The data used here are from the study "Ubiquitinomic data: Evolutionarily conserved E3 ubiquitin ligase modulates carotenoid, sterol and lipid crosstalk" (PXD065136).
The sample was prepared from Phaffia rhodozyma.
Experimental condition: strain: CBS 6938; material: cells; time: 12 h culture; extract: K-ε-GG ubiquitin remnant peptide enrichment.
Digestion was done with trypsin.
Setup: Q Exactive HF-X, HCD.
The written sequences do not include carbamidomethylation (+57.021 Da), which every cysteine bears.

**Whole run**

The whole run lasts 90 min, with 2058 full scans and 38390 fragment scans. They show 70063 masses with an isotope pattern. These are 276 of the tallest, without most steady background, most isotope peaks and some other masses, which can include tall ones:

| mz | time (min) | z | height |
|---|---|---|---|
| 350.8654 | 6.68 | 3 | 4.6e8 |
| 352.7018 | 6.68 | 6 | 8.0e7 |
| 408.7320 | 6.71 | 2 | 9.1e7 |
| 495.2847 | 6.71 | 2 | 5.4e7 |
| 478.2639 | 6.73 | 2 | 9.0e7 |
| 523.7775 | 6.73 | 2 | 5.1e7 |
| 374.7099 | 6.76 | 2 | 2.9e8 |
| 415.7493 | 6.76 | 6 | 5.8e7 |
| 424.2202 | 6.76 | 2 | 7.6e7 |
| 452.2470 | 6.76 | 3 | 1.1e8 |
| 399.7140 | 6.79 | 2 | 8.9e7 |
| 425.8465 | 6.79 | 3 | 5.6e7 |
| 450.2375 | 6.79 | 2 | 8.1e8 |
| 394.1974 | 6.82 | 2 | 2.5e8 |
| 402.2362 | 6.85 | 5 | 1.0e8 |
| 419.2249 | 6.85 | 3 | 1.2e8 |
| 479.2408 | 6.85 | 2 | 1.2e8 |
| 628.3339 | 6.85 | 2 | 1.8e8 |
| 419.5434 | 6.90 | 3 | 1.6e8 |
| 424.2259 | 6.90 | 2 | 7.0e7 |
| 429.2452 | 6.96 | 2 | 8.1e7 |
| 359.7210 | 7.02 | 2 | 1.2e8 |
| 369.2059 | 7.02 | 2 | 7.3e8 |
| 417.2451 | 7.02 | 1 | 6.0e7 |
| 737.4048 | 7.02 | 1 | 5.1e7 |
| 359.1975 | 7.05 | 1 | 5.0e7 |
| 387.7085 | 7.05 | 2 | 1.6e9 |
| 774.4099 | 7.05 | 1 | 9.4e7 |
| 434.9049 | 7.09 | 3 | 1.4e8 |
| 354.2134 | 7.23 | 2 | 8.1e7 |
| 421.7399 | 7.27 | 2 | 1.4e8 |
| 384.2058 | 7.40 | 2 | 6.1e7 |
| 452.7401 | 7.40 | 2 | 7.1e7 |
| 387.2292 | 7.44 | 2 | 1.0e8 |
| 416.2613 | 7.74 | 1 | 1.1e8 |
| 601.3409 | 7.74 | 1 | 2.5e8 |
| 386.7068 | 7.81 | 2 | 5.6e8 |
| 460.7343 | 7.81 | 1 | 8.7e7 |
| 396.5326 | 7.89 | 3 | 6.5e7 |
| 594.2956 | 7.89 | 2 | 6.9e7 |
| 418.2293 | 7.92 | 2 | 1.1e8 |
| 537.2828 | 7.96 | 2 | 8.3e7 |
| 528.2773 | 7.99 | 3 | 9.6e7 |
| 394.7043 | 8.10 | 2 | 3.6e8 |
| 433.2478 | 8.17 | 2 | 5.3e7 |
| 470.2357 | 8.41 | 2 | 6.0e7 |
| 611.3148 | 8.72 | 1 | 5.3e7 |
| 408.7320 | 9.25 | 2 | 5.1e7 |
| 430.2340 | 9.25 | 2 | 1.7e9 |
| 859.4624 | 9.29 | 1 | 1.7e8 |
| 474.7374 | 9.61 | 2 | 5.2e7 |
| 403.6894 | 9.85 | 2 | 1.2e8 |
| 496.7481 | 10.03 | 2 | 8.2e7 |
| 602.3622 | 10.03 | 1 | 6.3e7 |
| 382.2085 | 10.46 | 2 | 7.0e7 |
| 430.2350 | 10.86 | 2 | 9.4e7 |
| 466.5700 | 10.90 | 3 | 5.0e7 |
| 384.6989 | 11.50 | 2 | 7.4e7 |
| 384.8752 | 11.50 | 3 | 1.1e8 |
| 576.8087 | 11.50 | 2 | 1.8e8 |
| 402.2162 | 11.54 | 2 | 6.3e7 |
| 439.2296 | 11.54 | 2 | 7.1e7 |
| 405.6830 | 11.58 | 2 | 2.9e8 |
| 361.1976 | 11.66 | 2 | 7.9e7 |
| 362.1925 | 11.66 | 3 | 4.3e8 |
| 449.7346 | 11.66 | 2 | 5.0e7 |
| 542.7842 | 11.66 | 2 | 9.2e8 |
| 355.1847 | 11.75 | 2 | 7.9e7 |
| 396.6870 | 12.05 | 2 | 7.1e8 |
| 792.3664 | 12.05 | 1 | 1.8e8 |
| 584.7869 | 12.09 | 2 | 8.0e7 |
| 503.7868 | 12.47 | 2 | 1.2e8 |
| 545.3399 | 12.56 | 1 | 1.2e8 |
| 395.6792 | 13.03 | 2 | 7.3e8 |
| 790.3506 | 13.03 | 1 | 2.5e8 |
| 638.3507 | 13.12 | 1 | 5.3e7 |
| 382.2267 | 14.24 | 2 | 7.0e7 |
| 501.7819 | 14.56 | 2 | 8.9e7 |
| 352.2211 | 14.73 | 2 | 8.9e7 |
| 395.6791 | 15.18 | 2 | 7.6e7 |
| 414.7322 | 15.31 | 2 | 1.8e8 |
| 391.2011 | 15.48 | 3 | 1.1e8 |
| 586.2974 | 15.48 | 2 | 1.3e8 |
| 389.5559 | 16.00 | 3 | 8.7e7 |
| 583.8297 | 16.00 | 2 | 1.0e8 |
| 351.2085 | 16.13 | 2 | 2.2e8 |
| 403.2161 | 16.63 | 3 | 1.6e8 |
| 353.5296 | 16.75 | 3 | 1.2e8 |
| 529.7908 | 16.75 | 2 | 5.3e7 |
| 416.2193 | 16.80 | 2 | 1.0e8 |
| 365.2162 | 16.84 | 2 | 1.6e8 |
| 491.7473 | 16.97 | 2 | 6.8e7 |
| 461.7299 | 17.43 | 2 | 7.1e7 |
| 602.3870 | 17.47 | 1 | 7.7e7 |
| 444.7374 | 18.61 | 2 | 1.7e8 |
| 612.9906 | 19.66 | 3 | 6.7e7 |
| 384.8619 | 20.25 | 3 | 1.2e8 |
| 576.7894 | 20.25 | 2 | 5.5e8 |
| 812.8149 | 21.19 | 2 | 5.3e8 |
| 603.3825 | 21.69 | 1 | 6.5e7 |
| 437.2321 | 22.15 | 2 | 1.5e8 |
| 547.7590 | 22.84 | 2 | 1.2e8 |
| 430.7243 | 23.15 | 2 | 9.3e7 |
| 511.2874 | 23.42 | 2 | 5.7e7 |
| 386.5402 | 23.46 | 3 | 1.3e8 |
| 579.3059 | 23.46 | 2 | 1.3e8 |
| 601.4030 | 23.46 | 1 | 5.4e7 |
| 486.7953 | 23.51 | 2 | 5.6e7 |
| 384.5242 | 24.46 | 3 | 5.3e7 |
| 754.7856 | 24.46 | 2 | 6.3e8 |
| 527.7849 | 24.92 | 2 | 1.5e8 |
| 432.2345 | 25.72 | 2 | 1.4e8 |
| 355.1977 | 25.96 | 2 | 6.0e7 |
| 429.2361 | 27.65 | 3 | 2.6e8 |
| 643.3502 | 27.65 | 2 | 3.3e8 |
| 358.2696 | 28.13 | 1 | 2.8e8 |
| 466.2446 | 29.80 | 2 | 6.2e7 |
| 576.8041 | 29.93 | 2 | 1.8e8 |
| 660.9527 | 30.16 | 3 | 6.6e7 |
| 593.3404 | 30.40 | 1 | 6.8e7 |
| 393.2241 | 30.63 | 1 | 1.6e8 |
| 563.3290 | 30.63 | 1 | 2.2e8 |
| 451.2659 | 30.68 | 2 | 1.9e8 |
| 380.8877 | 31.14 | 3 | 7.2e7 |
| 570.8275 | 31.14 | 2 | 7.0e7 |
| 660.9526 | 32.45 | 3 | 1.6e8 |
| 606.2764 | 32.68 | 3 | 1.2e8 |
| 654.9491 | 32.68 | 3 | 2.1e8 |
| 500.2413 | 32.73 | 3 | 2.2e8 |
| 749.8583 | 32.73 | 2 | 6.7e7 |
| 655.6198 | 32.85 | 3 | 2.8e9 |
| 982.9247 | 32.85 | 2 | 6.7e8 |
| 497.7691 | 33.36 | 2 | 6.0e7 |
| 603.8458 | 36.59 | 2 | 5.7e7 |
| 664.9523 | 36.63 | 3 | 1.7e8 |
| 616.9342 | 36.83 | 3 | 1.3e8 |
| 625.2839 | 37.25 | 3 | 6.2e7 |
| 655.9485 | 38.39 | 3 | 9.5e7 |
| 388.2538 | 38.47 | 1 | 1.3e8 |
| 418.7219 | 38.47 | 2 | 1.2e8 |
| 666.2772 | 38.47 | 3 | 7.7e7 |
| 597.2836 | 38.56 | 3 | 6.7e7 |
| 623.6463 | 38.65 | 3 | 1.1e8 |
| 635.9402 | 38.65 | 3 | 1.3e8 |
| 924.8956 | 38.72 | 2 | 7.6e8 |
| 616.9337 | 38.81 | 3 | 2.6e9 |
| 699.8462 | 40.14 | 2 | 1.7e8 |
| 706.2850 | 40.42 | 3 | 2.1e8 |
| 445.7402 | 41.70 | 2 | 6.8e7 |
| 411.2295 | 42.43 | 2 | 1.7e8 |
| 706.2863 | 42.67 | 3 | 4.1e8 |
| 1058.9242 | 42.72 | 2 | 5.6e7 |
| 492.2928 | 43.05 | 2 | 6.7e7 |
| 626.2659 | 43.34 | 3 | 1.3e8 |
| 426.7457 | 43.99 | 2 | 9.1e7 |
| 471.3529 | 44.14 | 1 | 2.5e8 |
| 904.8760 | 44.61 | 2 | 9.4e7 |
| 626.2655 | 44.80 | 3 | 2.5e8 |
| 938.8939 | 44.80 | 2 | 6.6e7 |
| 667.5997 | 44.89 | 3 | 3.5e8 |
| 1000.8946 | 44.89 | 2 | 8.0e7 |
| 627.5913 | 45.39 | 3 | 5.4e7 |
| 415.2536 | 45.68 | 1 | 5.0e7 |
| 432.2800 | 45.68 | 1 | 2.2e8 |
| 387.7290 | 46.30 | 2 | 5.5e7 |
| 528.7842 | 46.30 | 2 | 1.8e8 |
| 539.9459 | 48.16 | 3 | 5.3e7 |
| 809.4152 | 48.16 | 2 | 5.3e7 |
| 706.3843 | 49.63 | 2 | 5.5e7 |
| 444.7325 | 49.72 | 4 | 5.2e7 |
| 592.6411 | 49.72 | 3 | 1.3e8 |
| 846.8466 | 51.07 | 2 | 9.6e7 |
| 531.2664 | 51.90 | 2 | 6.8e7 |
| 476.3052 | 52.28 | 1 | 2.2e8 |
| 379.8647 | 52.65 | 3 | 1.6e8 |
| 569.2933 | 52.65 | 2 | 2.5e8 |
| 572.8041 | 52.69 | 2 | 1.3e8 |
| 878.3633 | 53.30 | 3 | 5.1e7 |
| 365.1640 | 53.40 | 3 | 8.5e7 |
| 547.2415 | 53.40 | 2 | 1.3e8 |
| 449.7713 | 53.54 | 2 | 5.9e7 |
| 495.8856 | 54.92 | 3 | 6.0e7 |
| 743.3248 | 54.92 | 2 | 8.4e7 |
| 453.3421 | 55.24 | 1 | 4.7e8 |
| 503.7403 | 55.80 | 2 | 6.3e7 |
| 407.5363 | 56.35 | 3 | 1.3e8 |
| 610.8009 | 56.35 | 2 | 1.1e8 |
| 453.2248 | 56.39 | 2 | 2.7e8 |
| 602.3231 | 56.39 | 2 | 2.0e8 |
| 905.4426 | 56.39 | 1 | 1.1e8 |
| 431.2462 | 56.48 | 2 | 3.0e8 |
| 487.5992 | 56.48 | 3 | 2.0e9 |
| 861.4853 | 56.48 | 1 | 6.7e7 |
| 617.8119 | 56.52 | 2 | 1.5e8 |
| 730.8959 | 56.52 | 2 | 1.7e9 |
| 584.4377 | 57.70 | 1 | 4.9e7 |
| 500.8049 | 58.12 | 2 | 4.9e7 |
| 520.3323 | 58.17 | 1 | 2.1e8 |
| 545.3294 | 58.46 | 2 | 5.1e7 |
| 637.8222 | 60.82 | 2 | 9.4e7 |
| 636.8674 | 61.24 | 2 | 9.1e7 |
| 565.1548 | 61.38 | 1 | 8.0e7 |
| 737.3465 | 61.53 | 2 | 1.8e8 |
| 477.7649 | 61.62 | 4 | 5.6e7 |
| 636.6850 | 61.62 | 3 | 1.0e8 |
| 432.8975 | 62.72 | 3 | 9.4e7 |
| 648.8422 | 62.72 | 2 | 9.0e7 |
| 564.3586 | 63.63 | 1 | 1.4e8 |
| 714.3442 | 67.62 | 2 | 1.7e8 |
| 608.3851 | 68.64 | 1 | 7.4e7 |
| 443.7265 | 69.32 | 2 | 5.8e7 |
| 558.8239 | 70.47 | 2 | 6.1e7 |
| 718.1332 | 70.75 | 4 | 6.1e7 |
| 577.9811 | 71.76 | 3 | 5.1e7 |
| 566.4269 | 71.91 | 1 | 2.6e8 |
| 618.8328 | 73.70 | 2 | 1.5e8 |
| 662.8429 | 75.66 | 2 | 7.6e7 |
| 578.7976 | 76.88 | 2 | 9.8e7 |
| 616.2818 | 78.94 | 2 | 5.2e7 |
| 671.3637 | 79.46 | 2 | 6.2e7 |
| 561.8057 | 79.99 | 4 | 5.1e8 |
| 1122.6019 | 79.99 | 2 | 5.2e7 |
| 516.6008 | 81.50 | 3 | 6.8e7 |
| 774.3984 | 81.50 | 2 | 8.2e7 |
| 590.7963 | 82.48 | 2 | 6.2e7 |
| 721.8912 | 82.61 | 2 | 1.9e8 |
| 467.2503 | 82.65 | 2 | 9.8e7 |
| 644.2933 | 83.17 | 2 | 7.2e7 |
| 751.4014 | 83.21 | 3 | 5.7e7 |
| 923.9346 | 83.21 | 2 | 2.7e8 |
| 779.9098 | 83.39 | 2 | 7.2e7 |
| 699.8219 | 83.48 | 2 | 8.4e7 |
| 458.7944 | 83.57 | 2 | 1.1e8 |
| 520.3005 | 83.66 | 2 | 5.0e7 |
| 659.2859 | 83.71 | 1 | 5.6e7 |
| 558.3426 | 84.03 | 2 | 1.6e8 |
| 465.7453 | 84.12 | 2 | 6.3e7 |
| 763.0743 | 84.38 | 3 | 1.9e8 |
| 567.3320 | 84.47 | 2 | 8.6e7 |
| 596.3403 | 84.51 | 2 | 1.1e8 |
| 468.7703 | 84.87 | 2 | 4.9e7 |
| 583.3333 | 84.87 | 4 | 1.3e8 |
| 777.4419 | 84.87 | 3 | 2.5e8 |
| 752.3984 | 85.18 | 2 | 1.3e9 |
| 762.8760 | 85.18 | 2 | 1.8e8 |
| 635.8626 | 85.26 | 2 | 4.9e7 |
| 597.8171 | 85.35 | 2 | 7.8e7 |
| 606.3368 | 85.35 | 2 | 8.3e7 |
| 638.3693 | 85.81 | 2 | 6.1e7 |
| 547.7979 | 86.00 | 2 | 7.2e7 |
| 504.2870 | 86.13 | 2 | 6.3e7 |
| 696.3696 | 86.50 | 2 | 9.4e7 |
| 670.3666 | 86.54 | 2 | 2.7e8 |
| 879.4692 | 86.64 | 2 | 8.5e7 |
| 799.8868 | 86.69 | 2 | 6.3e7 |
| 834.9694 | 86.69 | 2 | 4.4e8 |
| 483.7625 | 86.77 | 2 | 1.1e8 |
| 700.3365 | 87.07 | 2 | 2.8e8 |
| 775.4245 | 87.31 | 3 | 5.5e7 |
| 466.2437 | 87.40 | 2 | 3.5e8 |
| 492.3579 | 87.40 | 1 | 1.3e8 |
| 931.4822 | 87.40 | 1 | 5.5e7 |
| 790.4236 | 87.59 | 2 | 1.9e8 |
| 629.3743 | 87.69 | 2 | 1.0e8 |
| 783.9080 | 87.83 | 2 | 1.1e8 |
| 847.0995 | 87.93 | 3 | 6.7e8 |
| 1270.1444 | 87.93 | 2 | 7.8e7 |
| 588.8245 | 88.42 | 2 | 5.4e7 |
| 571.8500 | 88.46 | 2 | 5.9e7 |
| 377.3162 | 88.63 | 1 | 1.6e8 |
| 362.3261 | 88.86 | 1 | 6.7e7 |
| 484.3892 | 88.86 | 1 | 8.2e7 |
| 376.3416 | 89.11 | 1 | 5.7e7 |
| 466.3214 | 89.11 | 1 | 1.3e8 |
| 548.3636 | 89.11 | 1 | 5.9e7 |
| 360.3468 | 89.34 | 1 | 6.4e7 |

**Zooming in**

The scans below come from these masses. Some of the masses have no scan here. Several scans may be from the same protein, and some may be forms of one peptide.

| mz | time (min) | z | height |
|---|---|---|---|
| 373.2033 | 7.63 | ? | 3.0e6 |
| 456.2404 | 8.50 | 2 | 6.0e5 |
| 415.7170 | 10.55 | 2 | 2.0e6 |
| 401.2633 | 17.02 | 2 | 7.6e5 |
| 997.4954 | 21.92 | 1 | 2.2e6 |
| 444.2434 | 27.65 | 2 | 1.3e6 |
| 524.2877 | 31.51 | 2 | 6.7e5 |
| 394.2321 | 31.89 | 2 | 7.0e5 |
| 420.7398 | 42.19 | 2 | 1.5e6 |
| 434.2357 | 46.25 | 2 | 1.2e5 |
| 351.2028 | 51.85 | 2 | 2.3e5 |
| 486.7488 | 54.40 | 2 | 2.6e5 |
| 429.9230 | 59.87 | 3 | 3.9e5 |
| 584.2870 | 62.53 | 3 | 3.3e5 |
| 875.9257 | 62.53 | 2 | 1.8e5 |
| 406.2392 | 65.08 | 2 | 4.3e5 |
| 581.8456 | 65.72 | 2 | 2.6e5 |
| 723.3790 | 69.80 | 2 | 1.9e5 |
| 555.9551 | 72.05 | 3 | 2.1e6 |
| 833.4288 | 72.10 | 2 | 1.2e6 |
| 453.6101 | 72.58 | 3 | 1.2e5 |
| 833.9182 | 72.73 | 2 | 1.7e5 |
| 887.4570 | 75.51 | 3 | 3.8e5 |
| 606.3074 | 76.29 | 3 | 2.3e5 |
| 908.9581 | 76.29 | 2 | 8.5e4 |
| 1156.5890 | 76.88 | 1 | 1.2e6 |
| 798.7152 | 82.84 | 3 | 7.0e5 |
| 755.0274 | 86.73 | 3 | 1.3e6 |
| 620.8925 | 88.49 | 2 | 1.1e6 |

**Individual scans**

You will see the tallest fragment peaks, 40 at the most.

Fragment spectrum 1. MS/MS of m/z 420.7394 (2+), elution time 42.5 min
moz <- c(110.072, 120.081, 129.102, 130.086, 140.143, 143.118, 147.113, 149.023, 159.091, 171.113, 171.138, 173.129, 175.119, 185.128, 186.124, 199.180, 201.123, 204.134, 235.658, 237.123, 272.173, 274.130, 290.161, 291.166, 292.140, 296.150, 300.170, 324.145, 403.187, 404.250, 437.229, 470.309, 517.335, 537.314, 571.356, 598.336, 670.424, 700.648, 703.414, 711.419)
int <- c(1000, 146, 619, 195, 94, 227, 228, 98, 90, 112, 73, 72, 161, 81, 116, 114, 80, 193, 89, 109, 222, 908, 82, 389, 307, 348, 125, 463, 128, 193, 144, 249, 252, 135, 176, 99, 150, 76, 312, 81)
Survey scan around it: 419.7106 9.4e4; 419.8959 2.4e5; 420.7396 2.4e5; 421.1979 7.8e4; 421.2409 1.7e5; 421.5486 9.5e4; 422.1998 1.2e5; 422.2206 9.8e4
Peaks accounted for: 147.113 -> y1, 204.134 -> y2, 291.166 -> y3, 404.250 -> y4, 517.335 -> y5, 703.414 -> y6, 324.145 -> b2, 437.229 -> b3, 129.102 -> y1-H2O, 130.086 -> y1-NH3, 186.124 -> y2-H2O, 296.150 -> a2, 173.129 -> internal-LS-CO, 201.123 -> internal-LS, 300.170 -> internal-WL, 110.072 -> H immonium, 159.091 -> W immonium
First choice: HWLLSGK (0.99)
From: Glycylpeptide N-tetradecanoyltransferase (A0A0F7SRB5, Phaffia rhodozyma)

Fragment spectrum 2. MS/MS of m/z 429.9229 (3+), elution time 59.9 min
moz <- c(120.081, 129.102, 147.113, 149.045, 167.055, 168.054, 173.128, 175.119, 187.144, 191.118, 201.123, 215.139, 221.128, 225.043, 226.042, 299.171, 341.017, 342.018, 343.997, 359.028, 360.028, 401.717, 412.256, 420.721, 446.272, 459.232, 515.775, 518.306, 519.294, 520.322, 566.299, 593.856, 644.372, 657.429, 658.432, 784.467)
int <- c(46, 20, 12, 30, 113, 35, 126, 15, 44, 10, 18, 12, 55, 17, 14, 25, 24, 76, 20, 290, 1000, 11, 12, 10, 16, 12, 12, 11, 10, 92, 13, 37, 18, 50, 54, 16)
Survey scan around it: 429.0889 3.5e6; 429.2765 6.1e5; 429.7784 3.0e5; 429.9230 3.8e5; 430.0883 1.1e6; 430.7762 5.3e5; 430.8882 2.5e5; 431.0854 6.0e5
Peaks accounted for: 175.119 -> y1, 446.272 -> y4, 784.467 -> y8, 520.322 -> y10²⁺, 593.856 -> y11²⁺, 221.128 -> a2, 120.081 -> F immonium
First choice: TFVRPGLAGLTR (0.90)
From: Cdc4 and related F-box and WD-40 proteins (A0A0F7SN30, Phaffia rhodozyma)

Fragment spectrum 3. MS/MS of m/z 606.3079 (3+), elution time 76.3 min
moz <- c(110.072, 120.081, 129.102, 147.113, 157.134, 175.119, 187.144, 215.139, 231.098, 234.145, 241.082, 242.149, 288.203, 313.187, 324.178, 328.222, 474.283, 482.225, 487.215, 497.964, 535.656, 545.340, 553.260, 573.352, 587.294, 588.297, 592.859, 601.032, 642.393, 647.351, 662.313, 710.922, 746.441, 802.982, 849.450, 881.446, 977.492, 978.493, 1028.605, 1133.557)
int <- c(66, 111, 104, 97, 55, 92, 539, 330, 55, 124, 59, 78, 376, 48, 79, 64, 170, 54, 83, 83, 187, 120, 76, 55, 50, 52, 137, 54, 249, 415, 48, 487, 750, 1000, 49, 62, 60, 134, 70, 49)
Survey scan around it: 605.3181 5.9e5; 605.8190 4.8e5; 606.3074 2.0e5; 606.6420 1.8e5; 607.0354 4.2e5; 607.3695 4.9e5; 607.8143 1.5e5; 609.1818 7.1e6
Peaks accounted for: 175.119 -> y1, 288.203 -> y2, 647.351 -> y5, 324.178 -> y5²⁺, 1133.557 -> y8, 241.082 -> b2-H2O, 482.225 -> b4-H2O, 553.260 -> b5-H2O, 231.098 -> a2, 313.187 -> internal-LQA, 487.215 -> internal-DEK(gg), 120.081 -> F immonium
First choice: EELQAIDEK(gg)PFDIR (0.90)
From: Uncharacterized protein (A0A0F7SNH1, Phaffia rhodozyma)

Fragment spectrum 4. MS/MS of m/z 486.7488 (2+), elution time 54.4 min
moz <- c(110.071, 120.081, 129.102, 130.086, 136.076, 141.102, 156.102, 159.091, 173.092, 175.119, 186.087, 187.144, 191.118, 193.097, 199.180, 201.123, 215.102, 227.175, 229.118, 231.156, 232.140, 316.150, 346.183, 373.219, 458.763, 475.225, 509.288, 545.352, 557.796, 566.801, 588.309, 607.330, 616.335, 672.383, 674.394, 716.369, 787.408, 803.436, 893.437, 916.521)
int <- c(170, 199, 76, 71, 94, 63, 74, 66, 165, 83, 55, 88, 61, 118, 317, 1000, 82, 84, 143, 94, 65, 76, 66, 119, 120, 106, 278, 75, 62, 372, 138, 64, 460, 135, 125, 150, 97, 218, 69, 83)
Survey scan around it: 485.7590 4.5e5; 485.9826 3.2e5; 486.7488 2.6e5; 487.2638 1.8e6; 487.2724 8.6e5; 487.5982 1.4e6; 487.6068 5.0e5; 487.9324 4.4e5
Peaks accounted for: 175.119 -> y1, 373.219 -> y3, 672.383 -> y5, 787.408 -> y6, 186.087 -> b2, 159.091 -> W immonium
First choice: GQDWLPTR (0.60)
From: Ubiquinol cytochrome c reductase assembly protein CBP3 (A0A0F7SX60, Phaffia rhodozyma), if the peptide is right

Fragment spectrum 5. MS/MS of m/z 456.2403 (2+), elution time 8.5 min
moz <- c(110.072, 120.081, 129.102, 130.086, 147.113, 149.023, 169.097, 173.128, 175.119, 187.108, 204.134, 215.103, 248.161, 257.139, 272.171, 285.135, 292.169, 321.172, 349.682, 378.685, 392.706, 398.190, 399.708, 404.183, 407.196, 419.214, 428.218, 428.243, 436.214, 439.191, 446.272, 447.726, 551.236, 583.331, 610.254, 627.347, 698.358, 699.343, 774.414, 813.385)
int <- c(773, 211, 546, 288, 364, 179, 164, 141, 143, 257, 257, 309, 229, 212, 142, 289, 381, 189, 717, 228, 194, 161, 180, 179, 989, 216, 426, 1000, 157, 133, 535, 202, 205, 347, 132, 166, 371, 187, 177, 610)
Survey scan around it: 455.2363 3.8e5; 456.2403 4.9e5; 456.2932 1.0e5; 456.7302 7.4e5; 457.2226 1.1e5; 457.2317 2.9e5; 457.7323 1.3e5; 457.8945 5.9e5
Peaks accounted for: 147.113 -> y1, 248.161 -> y2, 627.347 -> y5, 774.414 -> y6, 285.135 -> b2, 551.236 -> b4, 129.102 -> y1-H2O, 130.086 -> y1-NH3, 404.183 -> b3-H2O, 257.139 -> a2, 447.726 -> prec-NH3²⁺, 110.072 -> H immonium, 120.081 -> F immonium
First choice: HFHEITK (0.99)
From: Rna splicing factor prp9 (A0A0F7SVR2, Phaffia rhodozyma)

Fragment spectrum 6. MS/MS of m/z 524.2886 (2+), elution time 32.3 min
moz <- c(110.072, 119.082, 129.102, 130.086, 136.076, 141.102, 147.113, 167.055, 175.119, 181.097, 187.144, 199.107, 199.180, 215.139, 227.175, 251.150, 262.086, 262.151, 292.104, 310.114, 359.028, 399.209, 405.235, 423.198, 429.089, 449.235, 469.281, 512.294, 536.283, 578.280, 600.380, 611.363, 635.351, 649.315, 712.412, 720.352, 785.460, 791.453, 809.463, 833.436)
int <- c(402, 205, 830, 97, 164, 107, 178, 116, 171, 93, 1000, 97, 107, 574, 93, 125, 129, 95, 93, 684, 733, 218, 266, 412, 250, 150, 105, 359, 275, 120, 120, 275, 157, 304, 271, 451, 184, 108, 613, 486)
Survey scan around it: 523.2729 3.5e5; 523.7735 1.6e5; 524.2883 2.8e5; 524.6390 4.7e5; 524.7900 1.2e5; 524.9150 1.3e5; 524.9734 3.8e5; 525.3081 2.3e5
Peaks accounted for: 147.113 -> y1, 449.235 -> y5, 578.280 -> y6, 649.315 -> y7, 720.352 -> y8, 833.436 -> y9, 215.139 -> b2, 129.102 -> y1-H2O, 130.086 -> y1-NH3, 187.144 -> a2
First choice: TLLAAETGSGK (0.99)
From: RNA helicase (A0A0F7SPE9, Phaffia rhodozyma)
Probable second peptide in the scan: DGHIIVKPTVIHSR [z=3] - 175.119 -> y1, 262.151 -> y2, 310.114 -> b3, 399.209 -> y3, 423.198 -> b4, 512.294 -> y4, 536.283 -> b5, 611.363 -> y5, 635.351 -> b6, 712.412 -> y6, 809.463 -> y7

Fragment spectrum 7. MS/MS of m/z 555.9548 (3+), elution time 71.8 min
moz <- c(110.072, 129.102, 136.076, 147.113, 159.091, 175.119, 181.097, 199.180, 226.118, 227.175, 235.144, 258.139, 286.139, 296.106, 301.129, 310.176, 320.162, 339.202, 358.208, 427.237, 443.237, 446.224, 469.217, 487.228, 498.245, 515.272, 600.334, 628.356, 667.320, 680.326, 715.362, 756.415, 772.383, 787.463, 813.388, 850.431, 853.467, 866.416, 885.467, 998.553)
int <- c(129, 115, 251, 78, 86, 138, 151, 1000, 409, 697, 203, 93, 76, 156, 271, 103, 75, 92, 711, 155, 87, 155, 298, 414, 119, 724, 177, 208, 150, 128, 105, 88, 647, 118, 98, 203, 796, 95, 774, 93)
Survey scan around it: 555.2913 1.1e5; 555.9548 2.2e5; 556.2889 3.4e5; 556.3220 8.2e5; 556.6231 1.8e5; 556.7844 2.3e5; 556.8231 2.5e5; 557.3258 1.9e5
Peaks accounted for: 175.119 -> y1, 515.272 -> y4, 258.139 -> y4²⁺, 628.356 -> y5, 756.415 -> y6, 853.467 -> y7, 427.237 -> y7²⁺, 301.129 -> b2, 487.228 -> b4, 813.388 -> b7, 498.245 -> y4-NH3, 469.217 -> b4-H2O, 667.320 -> b6-H2O, 339.202 -> internal-PQI, 110.072 -> H immonium, 136.076 -> Y immonium, 159.091 -> W immonium
First choice: HYSVPTQPQIPGWR (0.99)
From: Glycylpeptide N-tetradecanoyltransferase (A0A0F7SRB5, Phaffia rhodozyma)
Probable second peptide in the scan: LLIGDLEPNK [z=2] - 147.113 -> y1, 227.175 -> b2, 358.208 -> y3, 600.334 -> y5, 715.362 -> y6, 772.383 -> y7, 885.467 -> y8, 998.553 -> y9

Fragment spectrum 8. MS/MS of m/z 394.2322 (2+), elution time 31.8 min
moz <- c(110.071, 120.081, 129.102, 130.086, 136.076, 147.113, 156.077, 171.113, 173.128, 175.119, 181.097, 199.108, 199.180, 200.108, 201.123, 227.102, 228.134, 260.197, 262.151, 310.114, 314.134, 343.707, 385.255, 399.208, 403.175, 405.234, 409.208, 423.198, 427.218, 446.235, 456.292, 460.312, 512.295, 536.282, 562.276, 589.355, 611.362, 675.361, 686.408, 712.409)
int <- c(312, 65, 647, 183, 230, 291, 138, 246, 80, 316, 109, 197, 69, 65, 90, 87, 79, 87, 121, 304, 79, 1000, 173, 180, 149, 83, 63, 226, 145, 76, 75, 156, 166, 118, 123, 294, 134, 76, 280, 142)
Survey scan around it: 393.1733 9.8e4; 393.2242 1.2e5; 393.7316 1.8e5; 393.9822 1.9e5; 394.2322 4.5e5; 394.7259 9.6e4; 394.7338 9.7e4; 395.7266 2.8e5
Peaks accounted for: 147.113 -> y1, 260.197 -> y2, 460.312 -> y4, 589.355 -> y5, 686.408 -> y6, 343.707 -> y6²⁺, 199.108 -> b2, 129.102 -> y1-H2O, 130.086 -> y1-NH3, 181.097 -> b2-H2O, 171.113 -> a2, 314.134 -> internal-PES, 427.218 -> internal-PESL
First choice: TPESLIK (0.90)
From: Ubiquinol cytochrome c reductase assembly protein CBP3 (A0A0F7SX60, Phaffia rhodozyma)

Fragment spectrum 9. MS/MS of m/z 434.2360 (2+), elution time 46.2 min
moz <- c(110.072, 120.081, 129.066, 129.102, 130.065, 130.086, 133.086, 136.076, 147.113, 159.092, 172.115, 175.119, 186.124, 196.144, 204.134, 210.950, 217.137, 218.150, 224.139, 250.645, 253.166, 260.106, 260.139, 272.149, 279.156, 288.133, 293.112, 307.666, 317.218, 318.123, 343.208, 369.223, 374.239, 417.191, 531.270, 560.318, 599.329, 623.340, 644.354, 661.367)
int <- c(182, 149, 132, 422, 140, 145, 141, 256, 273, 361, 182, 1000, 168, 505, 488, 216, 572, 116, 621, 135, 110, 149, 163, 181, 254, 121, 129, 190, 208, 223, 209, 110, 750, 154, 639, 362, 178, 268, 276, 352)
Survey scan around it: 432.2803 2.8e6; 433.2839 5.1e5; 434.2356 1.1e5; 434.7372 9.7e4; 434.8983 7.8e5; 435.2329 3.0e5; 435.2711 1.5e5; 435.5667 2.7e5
Peaks accounted for: 147.113 -> y1, 218.150 -> y2, 623.340 -> y5, 129.102 -> y1-H2O, 130.086 -> y1-NH3, 217.137 -> a2, 136.076 -> Y immonium
First choice: MIYEIAK (0.90)
From: Large ribosomal subunit protein uL11m (A0A0F7SLP1, Phaffia rhodozyma)

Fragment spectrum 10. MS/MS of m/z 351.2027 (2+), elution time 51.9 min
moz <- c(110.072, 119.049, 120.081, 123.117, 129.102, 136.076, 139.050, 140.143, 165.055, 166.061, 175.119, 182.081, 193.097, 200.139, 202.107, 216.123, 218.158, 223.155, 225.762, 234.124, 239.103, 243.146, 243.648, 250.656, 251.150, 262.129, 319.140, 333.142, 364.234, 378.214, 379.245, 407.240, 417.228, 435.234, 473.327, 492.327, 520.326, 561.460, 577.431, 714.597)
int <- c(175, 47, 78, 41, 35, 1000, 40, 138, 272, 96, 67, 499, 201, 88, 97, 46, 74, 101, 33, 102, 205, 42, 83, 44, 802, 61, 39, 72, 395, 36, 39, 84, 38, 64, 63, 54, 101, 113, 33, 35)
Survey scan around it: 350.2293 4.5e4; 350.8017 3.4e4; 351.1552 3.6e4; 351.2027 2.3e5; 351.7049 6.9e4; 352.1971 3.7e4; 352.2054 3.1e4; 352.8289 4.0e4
Peaks accounted for: no assignments
First choice: none found

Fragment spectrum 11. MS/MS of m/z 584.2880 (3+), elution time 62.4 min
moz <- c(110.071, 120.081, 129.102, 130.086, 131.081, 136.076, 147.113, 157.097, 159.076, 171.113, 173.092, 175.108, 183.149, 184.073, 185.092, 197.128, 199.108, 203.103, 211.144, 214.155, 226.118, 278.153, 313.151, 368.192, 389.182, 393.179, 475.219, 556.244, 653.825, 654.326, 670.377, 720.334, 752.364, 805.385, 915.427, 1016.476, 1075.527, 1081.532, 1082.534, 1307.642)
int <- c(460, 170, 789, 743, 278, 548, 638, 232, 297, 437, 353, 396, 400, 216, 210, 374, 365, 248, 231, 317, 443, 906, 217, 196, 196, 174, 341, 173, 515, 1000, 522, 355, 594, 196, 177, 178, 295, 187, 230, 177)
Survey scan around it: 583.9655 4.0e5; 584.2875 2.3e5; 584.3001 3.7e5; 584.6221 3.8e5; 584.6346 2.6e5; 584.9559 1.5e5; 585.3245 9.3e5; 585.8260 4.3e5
Peaks accounted for: 147.113 -> y1, 278.153 -> y2, 393.179 -> y3, 556.244 -> y4, 752.364 -> y6, 915.427 -> y7, 1016.476 -> y8, 720.334 -> y13²⁺, 199.108 -> b2, 368.192 -> b8²⁺, 129.102 -> y1-H2O, 130.086 -> y1-NH3, 171.113 -> a2, 131.081 -> internal-SA-CO, 159.076 -> internal-SA, 183.149 -> internal-PL-CO, 197.128 -> internal-PV, 211.144 -> internal-PL, 475.219 -> internal-PVYD, 110.071 -> H immonium, 136.076 -> Y immonium
First choice: TPLSAAGHTYPVYDMK (0.99)
From: Cytoplasmic dynein intermediate chain (A0A0F7SVT7, Phaffia rhodozyma)

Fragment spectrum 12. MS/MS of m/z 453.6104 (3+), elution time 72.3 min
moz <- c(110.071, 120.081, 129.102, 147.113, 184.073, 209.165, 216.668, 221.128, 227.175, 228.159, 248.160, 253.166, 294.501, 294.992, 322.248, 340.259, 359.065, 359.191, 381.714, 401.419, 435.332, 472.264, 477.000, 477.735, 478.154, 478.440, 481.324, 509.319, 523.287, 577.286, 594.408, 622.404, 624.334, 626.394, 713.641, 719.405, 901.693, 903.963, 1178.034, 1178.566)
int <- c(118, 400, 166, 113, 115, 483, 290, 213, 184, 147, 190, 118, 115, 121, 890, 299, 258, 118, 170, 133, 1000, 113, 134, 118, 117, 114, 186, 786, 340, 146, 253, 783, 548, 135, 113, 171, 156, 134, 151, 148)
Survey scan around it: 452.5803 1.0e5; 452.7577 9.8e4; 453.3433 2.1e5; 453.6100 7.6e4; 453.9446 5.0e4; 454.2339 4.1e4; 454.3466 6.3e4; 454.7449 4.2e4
Peaks accounted for: 147.113 -> y1, 248.160 -> y2, 523.287 -> y4, 624.334 -> y5, 509.319 -> b5, 622.404 -> b6, 129.102 -> y1-H2O, 359.191 -> y3-NH3, 719.405 -> y6-H2O, 253.166 -> b2-NH3, 481.324 -> a5, 594.408 -> a6, 120.081 -> F immonium
First choice: LRPAALLTFQTK (0.99)
From: Rna splicing factor prp9 (A0A0F7SVR2, Phaffia rhodozyma)

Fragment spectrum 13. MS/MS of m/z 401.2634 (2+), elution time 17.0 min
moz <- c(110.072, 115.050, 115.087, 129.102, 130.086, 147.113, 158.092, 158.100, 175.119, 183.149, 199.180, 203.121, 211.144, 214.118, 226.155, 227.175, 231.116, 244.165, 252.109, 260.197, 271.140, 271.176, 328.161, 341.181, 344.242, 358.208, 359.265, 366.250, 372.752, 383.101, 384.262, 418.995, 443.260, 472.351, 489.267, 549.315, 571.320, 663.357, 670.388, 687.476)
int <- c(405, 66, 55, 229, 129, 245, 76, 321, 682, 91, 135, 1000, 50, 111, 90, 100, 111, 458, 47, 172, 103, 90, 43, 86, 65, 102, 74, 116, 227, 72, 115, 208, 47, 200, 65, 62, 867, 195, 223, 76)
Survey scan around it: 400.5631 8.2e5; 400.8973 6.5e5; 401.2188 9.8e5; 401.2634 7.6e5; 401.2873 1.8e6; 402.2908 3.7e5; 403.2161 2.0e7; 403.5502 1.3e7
Peaks accounted for: no assignments
First choice: no reliable match

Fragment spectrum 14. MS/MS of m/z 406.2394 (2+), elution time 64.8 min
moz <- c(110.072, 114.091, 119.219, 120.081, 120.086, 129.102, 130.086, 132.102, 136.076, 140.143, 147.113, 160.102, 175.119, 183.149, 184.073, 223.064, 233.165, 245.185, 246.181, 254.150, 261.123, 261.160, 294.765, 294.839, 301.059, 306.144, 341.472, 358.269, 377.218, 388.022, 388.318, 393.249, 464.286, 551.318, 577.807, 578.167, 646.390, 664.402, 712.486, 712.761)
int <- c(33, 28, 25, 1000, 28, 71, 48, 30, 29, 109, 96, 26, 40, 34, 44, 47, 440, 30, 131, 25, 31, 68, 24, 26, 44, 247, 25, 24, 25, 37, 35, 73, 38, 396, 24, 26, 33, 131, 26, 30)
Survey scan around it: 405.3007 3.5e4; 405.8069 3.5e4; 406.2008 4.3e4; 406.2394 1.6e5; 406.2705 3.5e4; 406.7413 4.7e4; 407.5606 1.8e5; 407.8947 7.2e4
Peaks accounted for: 147.113 -> y1, 246.181 -> y2, 393.249 -> y3, 464.286 -> y4, 551.318 -> y5, 664.402 -> y6, 261.160 -> b2, 129.102 -> y1-H2O, 130.086 -> y1-NH3, 646.390 -> y6-H2O, 233.165 -> a2, 306.144 -> internal-SAF, 120.081 -> F immonium
First choice: FLSAFVK (0.99)
From: Ubiquinol cytochrome c reductase assembly protein CBP3 (A0A0F7SX60, Phaffia rhodozyma)

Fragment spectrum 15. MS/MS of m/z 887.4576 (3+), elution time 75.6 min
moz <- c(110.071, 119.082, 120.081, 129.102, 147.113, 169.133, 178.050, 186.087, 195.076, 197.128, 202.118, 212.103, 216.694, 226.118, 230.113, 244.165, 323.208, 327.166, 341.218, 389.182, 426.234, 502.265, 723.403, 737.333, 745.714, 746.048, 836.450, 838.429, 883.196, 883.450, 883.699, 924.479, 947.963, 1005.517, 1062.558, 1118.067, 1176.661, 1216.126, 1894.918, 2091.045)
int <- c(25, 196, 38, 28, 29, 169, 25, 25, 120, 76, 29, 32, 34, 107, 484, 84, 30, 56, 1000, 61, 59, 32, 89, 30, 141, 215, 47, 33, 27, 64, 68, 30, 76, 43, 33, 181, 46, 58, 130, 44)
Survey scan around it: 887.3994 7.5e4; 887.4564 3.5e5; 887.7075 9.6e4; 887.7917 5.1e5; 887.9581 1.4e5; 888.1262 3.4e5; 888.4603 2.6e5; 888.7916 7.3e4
Peaks accounted for: 147.113 -> y1, 244.165 -> y2, 341.218 -> y3, 723.403 -> y7, 838.429 -> y8, 1176.661 -> y11, 1005.517 -> y18²⁺, 1118.067 -> y20²⁺, 1216.126 -> y22²⁺, 230.113 -> b2, 327.166 -> b3, 426.234 -> b4, 129.102 -> y1-H2O, 323.208 -> y3-H2O, 212.103 -> b2-H2O, 202.118 -> a2, 169.133 -> internal-PV-CO, 186.087 -> internal-GQ, 197.128 -> internal-PV, 226.118 -> internal-QP, 389.182 -> internal-PQY, 502.265 -> internal-PQYL
First choice: TQPVPQYLENGQEPLKDGPIDPPK (0.90)
From: Glycylpeptide N-tetradecanoyltransferase (A0A0F7SRB5, Phaffia rhodozyma)

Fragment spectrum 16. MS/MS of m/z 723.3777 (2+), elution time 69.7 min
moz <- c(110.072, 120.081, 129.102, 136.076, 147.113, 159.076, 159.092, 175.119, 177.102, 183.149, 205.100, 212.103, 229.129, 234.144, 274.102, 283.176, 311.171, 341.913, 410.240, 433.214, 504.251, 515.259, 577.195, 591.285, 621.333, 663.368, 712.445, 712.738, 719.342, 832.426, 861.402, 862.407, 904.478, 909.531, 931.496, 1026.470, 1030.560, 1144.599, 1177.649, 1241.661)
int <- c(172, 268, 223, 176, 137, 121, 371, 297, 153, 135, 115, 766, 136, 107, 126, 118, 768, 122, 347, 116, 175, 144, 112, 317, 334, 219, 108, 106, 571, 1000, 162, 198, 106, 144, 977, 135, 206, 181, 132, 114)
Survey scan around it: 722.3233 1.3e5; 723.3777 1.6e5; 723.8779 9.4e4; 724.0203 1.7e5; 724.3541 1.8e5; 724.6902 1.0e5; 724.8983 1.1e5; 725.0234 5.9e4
Peaks accounted for: 175.119 -> y1, 433.214 -> y4, 504.251 -> y5, 591.285 -> y6, 719.342 -> y7, 832.426 -> y8, 931.496 -> y9, 1030.560 -> y10, 1144.599 -> y11, 1241.661 -> y12, 621.333 -> y12²⁺, 205.100 -> b2, 515.259 -> b5, 177.102 -> a2, 159.076 -> internal-SA, 212.103 -> internal-PN, 311.171 -> internal-PNV, 410.240 -> internal-PNVV, 120.081 -> F immonium
First choice: GFPNVVIQSASGNR (0.99)
From: RNA helicase (A0A0F7SPE9, Phaffia rhodozyma)

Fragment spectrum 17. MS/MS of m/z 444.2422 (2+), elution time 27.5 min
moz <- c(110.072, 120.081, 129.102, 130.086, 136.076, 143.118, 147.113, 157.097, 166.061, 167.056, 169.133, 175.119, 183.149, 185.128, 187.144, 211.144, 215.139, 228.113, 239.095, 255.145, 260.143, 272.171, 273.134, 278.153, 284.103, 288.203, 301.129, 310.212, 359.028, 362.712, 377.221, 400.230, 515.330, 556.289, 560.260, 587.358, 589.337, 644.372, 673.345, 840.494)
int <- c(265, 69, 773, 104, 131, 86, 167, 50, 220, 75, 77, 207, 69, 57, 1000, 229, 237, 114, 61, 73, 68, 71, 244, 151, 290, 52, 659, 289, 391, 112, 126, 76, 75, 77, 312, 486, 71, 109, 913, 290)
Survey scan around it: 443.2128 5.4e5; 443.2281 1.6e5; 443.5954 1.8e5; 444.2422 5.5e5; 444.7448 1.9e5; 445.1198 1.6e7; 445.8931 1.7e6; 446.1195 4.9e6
Peaks accounted for: 147.113 -> y1, 278.153 -> y2, 377.221 -> y3, 587.358 -> y5, 362.712 -> y6²⁺, 301.129 -> b2, 129.102 -> y1-H2O, 130.086 -> y1-NH3, 260.143 -> y2-H2O, 273.134 -> a2, 310.212 -> internal-PLV, 110.072 -> H immonium, 136.076 -> Y immonium
First choice: YHPLVMK (0.99)
From: Ubiquinol cytochrome c reductase assembly protein CBP3 (A0A0F7SX60, Phaffia rhodozyma)

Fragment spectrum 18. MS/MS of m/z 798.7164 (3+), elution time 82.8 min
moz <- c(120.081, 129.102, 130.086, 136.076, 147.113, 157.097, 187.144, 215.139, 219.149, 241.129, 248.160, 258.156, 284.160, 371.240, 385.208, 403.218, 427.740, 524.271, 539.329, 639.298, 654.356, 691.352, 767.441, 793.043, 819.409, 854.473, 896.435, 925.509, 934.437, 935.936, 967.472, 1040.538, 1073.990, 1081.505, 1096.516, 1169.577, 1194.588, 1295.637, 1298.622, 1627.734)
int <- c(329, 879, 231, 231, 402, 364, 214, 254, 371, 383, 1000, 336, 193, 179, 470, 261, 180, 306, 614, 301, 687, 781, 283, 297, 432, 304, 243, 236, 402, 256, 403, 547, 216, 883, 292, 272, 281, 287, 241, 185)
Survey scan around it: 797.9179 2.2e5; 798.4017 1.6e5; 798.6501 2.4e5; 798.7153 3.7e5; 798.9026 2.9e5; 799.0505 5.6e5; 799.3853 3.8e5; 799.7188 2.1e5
Peaks accounted for: 147.113 -> y1, 248.160 -> y2, 524.271 -> y4, 639.298 -> y5, 896.435 -> y7, 967.472 -> y8, 1096.516 -> y9, 258.156 -> b2, 539.329 -> b5, 654.356 -> b6, 767.441 -> b7, 854.473 -> b8, 427.740 -> b8²⁺, 925.509 -> b9, 1040.538 -> b10, 1169.577 -> b11, 1298.622 -> b12, 1627.734 -> b15, 935.936 -> b17²⁺, 1073.990 -> b19²⁺, 129.102 -> y1-H2O, 130.086 -> y1-NH3, 241.129 -> b2-NH3, 793.043 -> prec-NH3³⁺, 120.081 -> F immonium
First choice: TRPLADLSADEEEAEKDFETK (0.99)
From: Rna splicing factor prp9 (A0A0F7SVR2, Phaffia rhodozyma)

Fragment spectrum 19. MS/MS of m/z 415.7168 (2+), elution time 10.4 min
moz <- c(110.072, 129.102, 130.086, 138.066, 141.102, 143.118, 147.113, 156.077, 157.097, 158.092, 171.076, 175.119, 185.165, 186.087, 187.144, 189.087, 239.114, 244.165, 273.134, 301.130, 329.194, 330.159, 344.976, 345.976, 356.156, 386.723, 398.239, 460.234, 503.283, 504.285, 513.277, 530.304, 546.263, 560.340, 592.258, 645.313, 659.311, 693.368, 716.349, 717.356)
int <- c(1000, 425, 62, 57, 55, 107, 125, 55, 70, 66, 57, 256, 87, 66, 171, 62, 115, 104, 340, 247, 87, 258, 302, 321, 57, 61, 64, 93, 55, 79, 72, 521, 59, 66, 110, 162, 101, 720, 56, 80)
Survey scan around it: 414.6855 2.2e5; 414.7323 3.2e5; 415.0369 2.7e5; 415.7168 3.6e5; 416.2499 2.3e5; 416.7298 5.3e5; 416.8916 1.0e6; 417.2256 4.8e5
Peaks accounted for: 175.119 -> y1, 530.304 -> y5, 693.368 -> y6, 301.130 -> b2, 158.092 -> y1-NH3, 513.277 -> y5-NH3, 273.134 -> a2, 186.087 -> internal-NA, 110.072 -> H immonium
First choice: HYNAGIR (0.95)
From: Pre-rRNA-processing protein (A0A0F7SRI0, Phaffia rhodozyma)

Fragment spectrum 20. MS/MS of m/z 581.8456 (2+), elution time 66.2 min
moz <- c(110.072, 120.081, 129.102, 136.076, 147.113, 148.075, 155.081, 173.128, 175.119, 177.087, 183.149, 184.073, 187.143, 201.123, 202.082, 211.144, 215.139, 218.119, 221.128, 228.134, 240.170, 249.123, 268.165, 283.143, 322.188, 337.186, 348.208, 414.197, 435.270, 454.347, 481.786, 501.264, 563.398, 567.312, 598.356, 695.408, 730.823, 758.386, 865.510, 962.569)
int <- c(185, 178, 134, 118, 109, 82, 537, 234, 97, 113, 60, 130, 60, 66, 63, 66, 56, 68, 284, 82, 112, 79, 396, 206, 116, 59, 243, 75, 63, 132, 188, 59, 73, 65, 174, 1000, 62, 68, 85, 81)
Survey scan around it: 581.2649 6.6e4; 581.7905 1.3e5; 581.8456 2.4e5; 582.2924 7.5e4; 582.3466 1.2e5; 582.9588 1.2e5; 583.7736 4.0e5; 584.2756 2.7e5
Peaks accounted for: 147.113 -> y1, 598.356 -> y6, 695.408 -> y7, 348.208 -> y7²⁺, 865.510 -> y9, 962.569 -> y10, 481.786 -> y10²⁺, 201.123 -> b2, 129.102 -> y1-H2O, 337.186 -> b4-H2O, 173.128 -> a2, 268.165 -> internal-LPG
First choice: SLPGLPPPSGIK (0.90)
From: Ubiquinol cytochrome c reductase assembly protein CBP3 (A0A0F7SX60, Phaffia rhodozyma)

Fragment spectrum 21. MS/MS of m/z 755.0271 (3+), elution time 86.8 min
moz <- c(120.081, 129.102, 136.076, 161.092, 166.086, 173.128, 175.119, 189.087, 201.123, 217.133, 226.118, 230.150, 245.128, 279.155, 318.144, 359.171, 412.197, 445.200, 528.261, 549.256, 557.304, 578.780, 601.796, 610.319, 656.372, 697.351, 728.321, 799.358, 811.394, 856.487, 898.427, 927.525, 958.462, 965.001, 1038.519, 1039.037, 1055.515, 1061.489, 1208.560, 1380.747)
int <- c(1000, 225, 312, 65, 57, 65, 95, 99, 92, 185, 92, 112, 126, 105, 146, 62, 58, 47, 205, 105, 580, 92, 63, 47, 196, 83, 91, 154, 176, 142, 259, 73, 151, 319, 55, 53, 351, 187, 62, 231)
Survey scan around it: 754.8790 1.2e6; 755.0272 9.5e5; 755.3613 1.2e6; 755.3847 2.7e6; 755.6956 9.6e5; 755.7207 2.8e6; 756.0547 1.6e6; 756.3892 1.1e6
Peaks accounted for: 610.319 -> y5, 697.351 -> y6, 811.394 -> y7, 958.462 -> y8, 1055.515 -> y9, 528.261 -> y9²⁺, 601.796 -> y10²⁺, 728.321 -> b6, 799.358 -> b7, 898.427 -> b8, 1061.489 -> b9, 1208.560 -> b10, 129.102 -> y1-H2O, 217.133 -> internal-FP-CO, 245.128 -> internal-FP, 359.171 -> internal-PFN, 120.081 -> F immonium, 136.076 -> Y immonium
First choice: TMLNHMAVYFPFNSSTFQK (0.99)
From: Pre-rRNA-processing protein (A0A0F7SRI0, Phaffia rhodozyma)
Probable second peptide in the scan: TSFPQWHPQDLATVVPGLDR [z=3] - 175.119 -> y1, 189.087 -> b2, 557.304 -> y5, 656.372 -> y6, 856.487 -> y8, 927.525 -> y9, 1380.747 -> y13

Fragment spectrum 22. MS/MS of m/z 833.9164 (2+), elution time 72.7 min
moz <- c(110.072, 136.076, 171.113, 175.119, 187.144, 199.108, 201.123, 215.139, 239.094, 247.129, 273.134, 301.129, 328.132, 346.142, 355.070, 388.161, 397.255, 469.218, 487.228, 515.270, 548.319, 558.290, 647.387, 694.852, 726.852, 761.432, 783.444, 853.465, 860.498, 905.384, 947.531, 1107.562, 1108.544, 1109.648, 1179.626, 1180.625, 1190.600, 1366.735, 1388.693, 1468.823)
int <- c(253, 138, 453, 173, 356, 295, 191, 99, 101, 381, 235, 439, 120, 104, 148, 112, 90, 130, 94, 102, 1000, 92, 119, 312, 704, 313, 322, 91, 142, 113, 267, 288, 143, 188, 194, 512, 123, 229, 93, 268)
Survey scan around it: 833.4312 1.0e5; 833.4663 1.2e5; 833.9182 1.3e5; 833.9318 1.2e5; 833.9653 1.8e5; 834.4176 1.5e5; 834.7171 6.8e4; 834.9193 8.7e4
Peaks accounted for: 175.119 -> y1, 515.270 -> y4, 853.465 -> y7, 1180.625 -> y10, 1366.735 -> y12, 301.129 -> b2, 388.161 -> b3, 487.228 -> b4, 469.218 -> b4-H2O, 273.134 -> a2, 110.072 -> H immonium, 136.076 -> Y immonium
First choice: HYSVPTQ(deam)PQIPGWR (0.40) / HYSVPTQPQIPGWR at M+1 (0.05)
From: Glycylpeptide N-tetradecanoyltransferase (A0A0F7SRB5, Phaffia rhodozyma), if the peptide is right

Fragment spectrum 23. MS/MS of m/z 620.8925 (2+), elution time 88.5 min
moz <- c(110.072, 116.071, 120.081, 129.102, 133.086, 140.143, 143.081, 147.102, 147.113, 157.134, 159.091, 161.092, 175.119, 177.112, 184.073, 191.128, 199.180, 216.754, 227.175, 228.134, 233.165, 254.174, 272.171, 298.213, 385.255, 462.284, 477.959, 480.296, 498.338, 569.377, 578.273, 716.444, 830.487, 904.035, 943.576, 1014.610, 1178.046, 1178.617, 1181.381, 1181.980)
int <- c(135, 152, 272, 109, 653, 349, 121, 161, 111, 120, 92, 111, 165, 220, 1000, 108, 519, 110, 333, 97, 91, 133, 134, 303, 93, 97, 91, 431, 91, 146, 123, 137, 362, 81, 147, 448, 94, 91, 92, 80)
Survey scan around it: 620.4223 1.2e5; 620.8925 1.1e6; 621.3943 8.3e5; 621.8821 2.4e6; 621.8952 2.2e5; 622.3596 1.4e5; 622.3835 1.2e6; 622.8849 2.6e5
Peaks accounted for: 175.119 -> y1, 272.171 -> y2, 385.255 -> y3, 498.338 -> y4, 569.377 -> y5, 716.444 -> y6, 830.487 -> y7, 943.576 -> y8, 1014.610 -> y9, 227.175 -> b2, 298.213 -> b3, 199.180 -> a2, 120.081 -> F immonium
First choice: LIAINFAILPR (0.99)
From: Glycylpeptide N-tetradecanoyltransferase (A0A0F7SRB5, Phaffia rhodozyma)

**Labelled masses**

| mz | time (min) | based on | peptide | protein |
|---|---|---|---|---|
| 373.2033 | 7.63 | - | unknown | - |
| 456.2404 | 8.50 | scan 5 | HFHEITK | Rna splicing factor prp9 (A0A0F7SVR2) |
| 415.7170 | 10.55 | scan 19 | HYNAGIR | Pre-rRNA-processing protein (A0A0F7SRI0) |
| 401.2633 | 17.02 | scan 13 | unknown | - |
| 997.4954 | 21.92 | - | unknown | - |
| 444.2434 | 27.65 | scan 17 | YHPLVMK | Ubiquinol cytochrome c reductase assembly protein CBP3 (A0A0F7SX60) |
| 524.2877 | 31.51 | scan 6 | TLLAAETGSGK | RNA helicase (A0A0F7SPE9) |
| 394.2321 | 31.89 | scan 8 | TPESLIK | Ubiquinol cytochrome c reductase assembly protein CBP3 (A0A0F7SX60) |
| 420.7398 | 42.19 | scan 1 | HWLLSGK | Glycylpeptide N-tetradecanoyltransferase (A0A0F7SRB5) |
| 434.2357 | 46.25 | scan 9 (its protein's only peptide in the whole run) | MIYEIAK | Large ribosomal subunit protein uL11m (A0A0F7SLP1) (rests on one peptide) |
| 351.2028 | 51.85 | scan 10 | unknown | - |
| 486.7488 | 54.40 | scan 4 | GQDWLPTR (uncertain) | Ubiquinol cytochrome c reductase assembly protein CBP3 (A0A0F7SX60), if the peptide is right |
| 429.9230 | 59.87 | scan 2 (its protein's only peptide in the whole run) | TFVRPGLAGLTR | Cdc4 and related F-box and WD-40 proteins (A0A0F7SN30) (rests on one peptide) |
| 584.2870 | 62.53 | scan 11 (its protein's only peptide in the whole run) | TPLSAAGHTYPVYDMK | Cytoplasmic dynein intermediate chain (A0A0F7SVT7) (rests on one peptide) |
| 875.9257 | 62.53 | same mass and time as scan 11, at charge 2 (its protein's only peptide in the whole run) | TPLSAAGHTYPVYDMK | Cytoplasmic dynein intermediate chain (A0A0F7SVT7) (rests on one peptide) |
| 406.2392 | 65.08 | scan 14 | FLSAFVK | Ubiquinol cytochrome c reductase assembly protein CBP3 (A0A0F7SX60) |
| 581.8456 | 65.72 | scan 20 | SLPGLPPPSGIK | Ubiquinol cytochrome c reductase assembly protein CBP3 (A0A0F7SX60) |
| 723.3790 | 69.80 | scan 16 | GFPNVVIQSASGNR | RNA helicase (A0A0F7SPE9) |
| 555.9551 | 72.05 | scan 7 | HYSVPTQPQIPGWR | Glycylpeptide N-tetradecanoyltransferase (A0A0F7SRB5) |
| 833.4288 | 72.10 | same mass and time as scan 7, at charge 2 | HYSVPTQPQIPGWR | Glycylpeptide N-tetradecanoyltransferase (A0A0F7SRB5) |
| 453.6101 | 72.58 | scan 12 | LRPAALLTFQTK | Rna splicing factor prp9 (A0A0F7SVR2) |
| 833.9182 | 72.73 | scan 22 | HYSVPTQ(deam)PQIPGWR (only a guess) | Glycylpeptide N-tetradecanoyltransferase (A0A0F7SRB5), if the peptide is right |
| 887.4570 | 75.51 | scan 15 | TQPVPQYLENGQEPLKDGPIDPPK | Glycylpeptide N-tetradecanoyltransferase (A0A0F7SRB5) |
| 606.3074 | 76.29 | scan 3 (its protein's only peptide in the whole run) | EELQAIDEK(gg)PFDIR | Uncharacterized protein (A0A0F7SNH1) (rests on one peptide) |
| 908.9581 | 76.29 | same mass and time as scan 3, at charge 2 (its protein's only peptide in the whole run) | EELQAIDEK(gg)PFDIR | Uncharacterized protein (A0A0F7SNH1) (rests on one peptide) |
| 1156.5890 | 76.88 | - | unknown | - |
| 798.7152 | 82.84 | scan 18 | TRPLADLSADEEEAEKDFETK | Rna splicing factor prp9 (A0A0F7SVR2) |
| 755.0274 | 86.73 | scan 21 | TMLNHMAVYFPFNSSTFQK | Pre-rRNA-processing protein (A0A0F7SRI0) |
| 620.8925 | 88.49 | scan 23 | LIAINFAILPR | Glycylpeptide N-tetradecanoyltransferase (A0A0F7SRB5) |

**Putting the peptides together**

- Scans 1, 7, 15 and 23: 4 peptides of Glycylpeptide N-tetradecanoyltransferase (A0A0F7SRB5, Phaffia rhodozyma). These scans cover residues 130-153, 319-329, 339-352 and 386-392 of its 568 residues. Scan 22 may belong here too.
- Scans 5, 12 and 18: 3 peptides of Rna splicing factor prp9 (A0A0F7SVR2, Phaffia rhodozyma). These scans cover residues 213-233, 320-331 and 464-470 of its 521 residues.
- Scans 6 and 16: 2 peptides of RNA helicase (A0A0F7SPE9, Phaffia rhodozyma). These scans cover residues 243-253 and 589-602 of its 755 residues.
- Scans 8, 14, 17 and 20: 4 peptides of Ubiquinol cytochrome c reductase assembly protein CBP3 (A0A0F7SX60, Phaffia rhodozyma). These scans cover residues 57-82 and 177-183 of its 369 residues. Scan 4 may belong here too.
- Scans 19 and 21: 2 peptides of Pre-rRNA-processing protein (A0A0F7SRI0, Phaffia rhodozyma). These scans cover residues 75-81 and 434-452 of its 785 residues.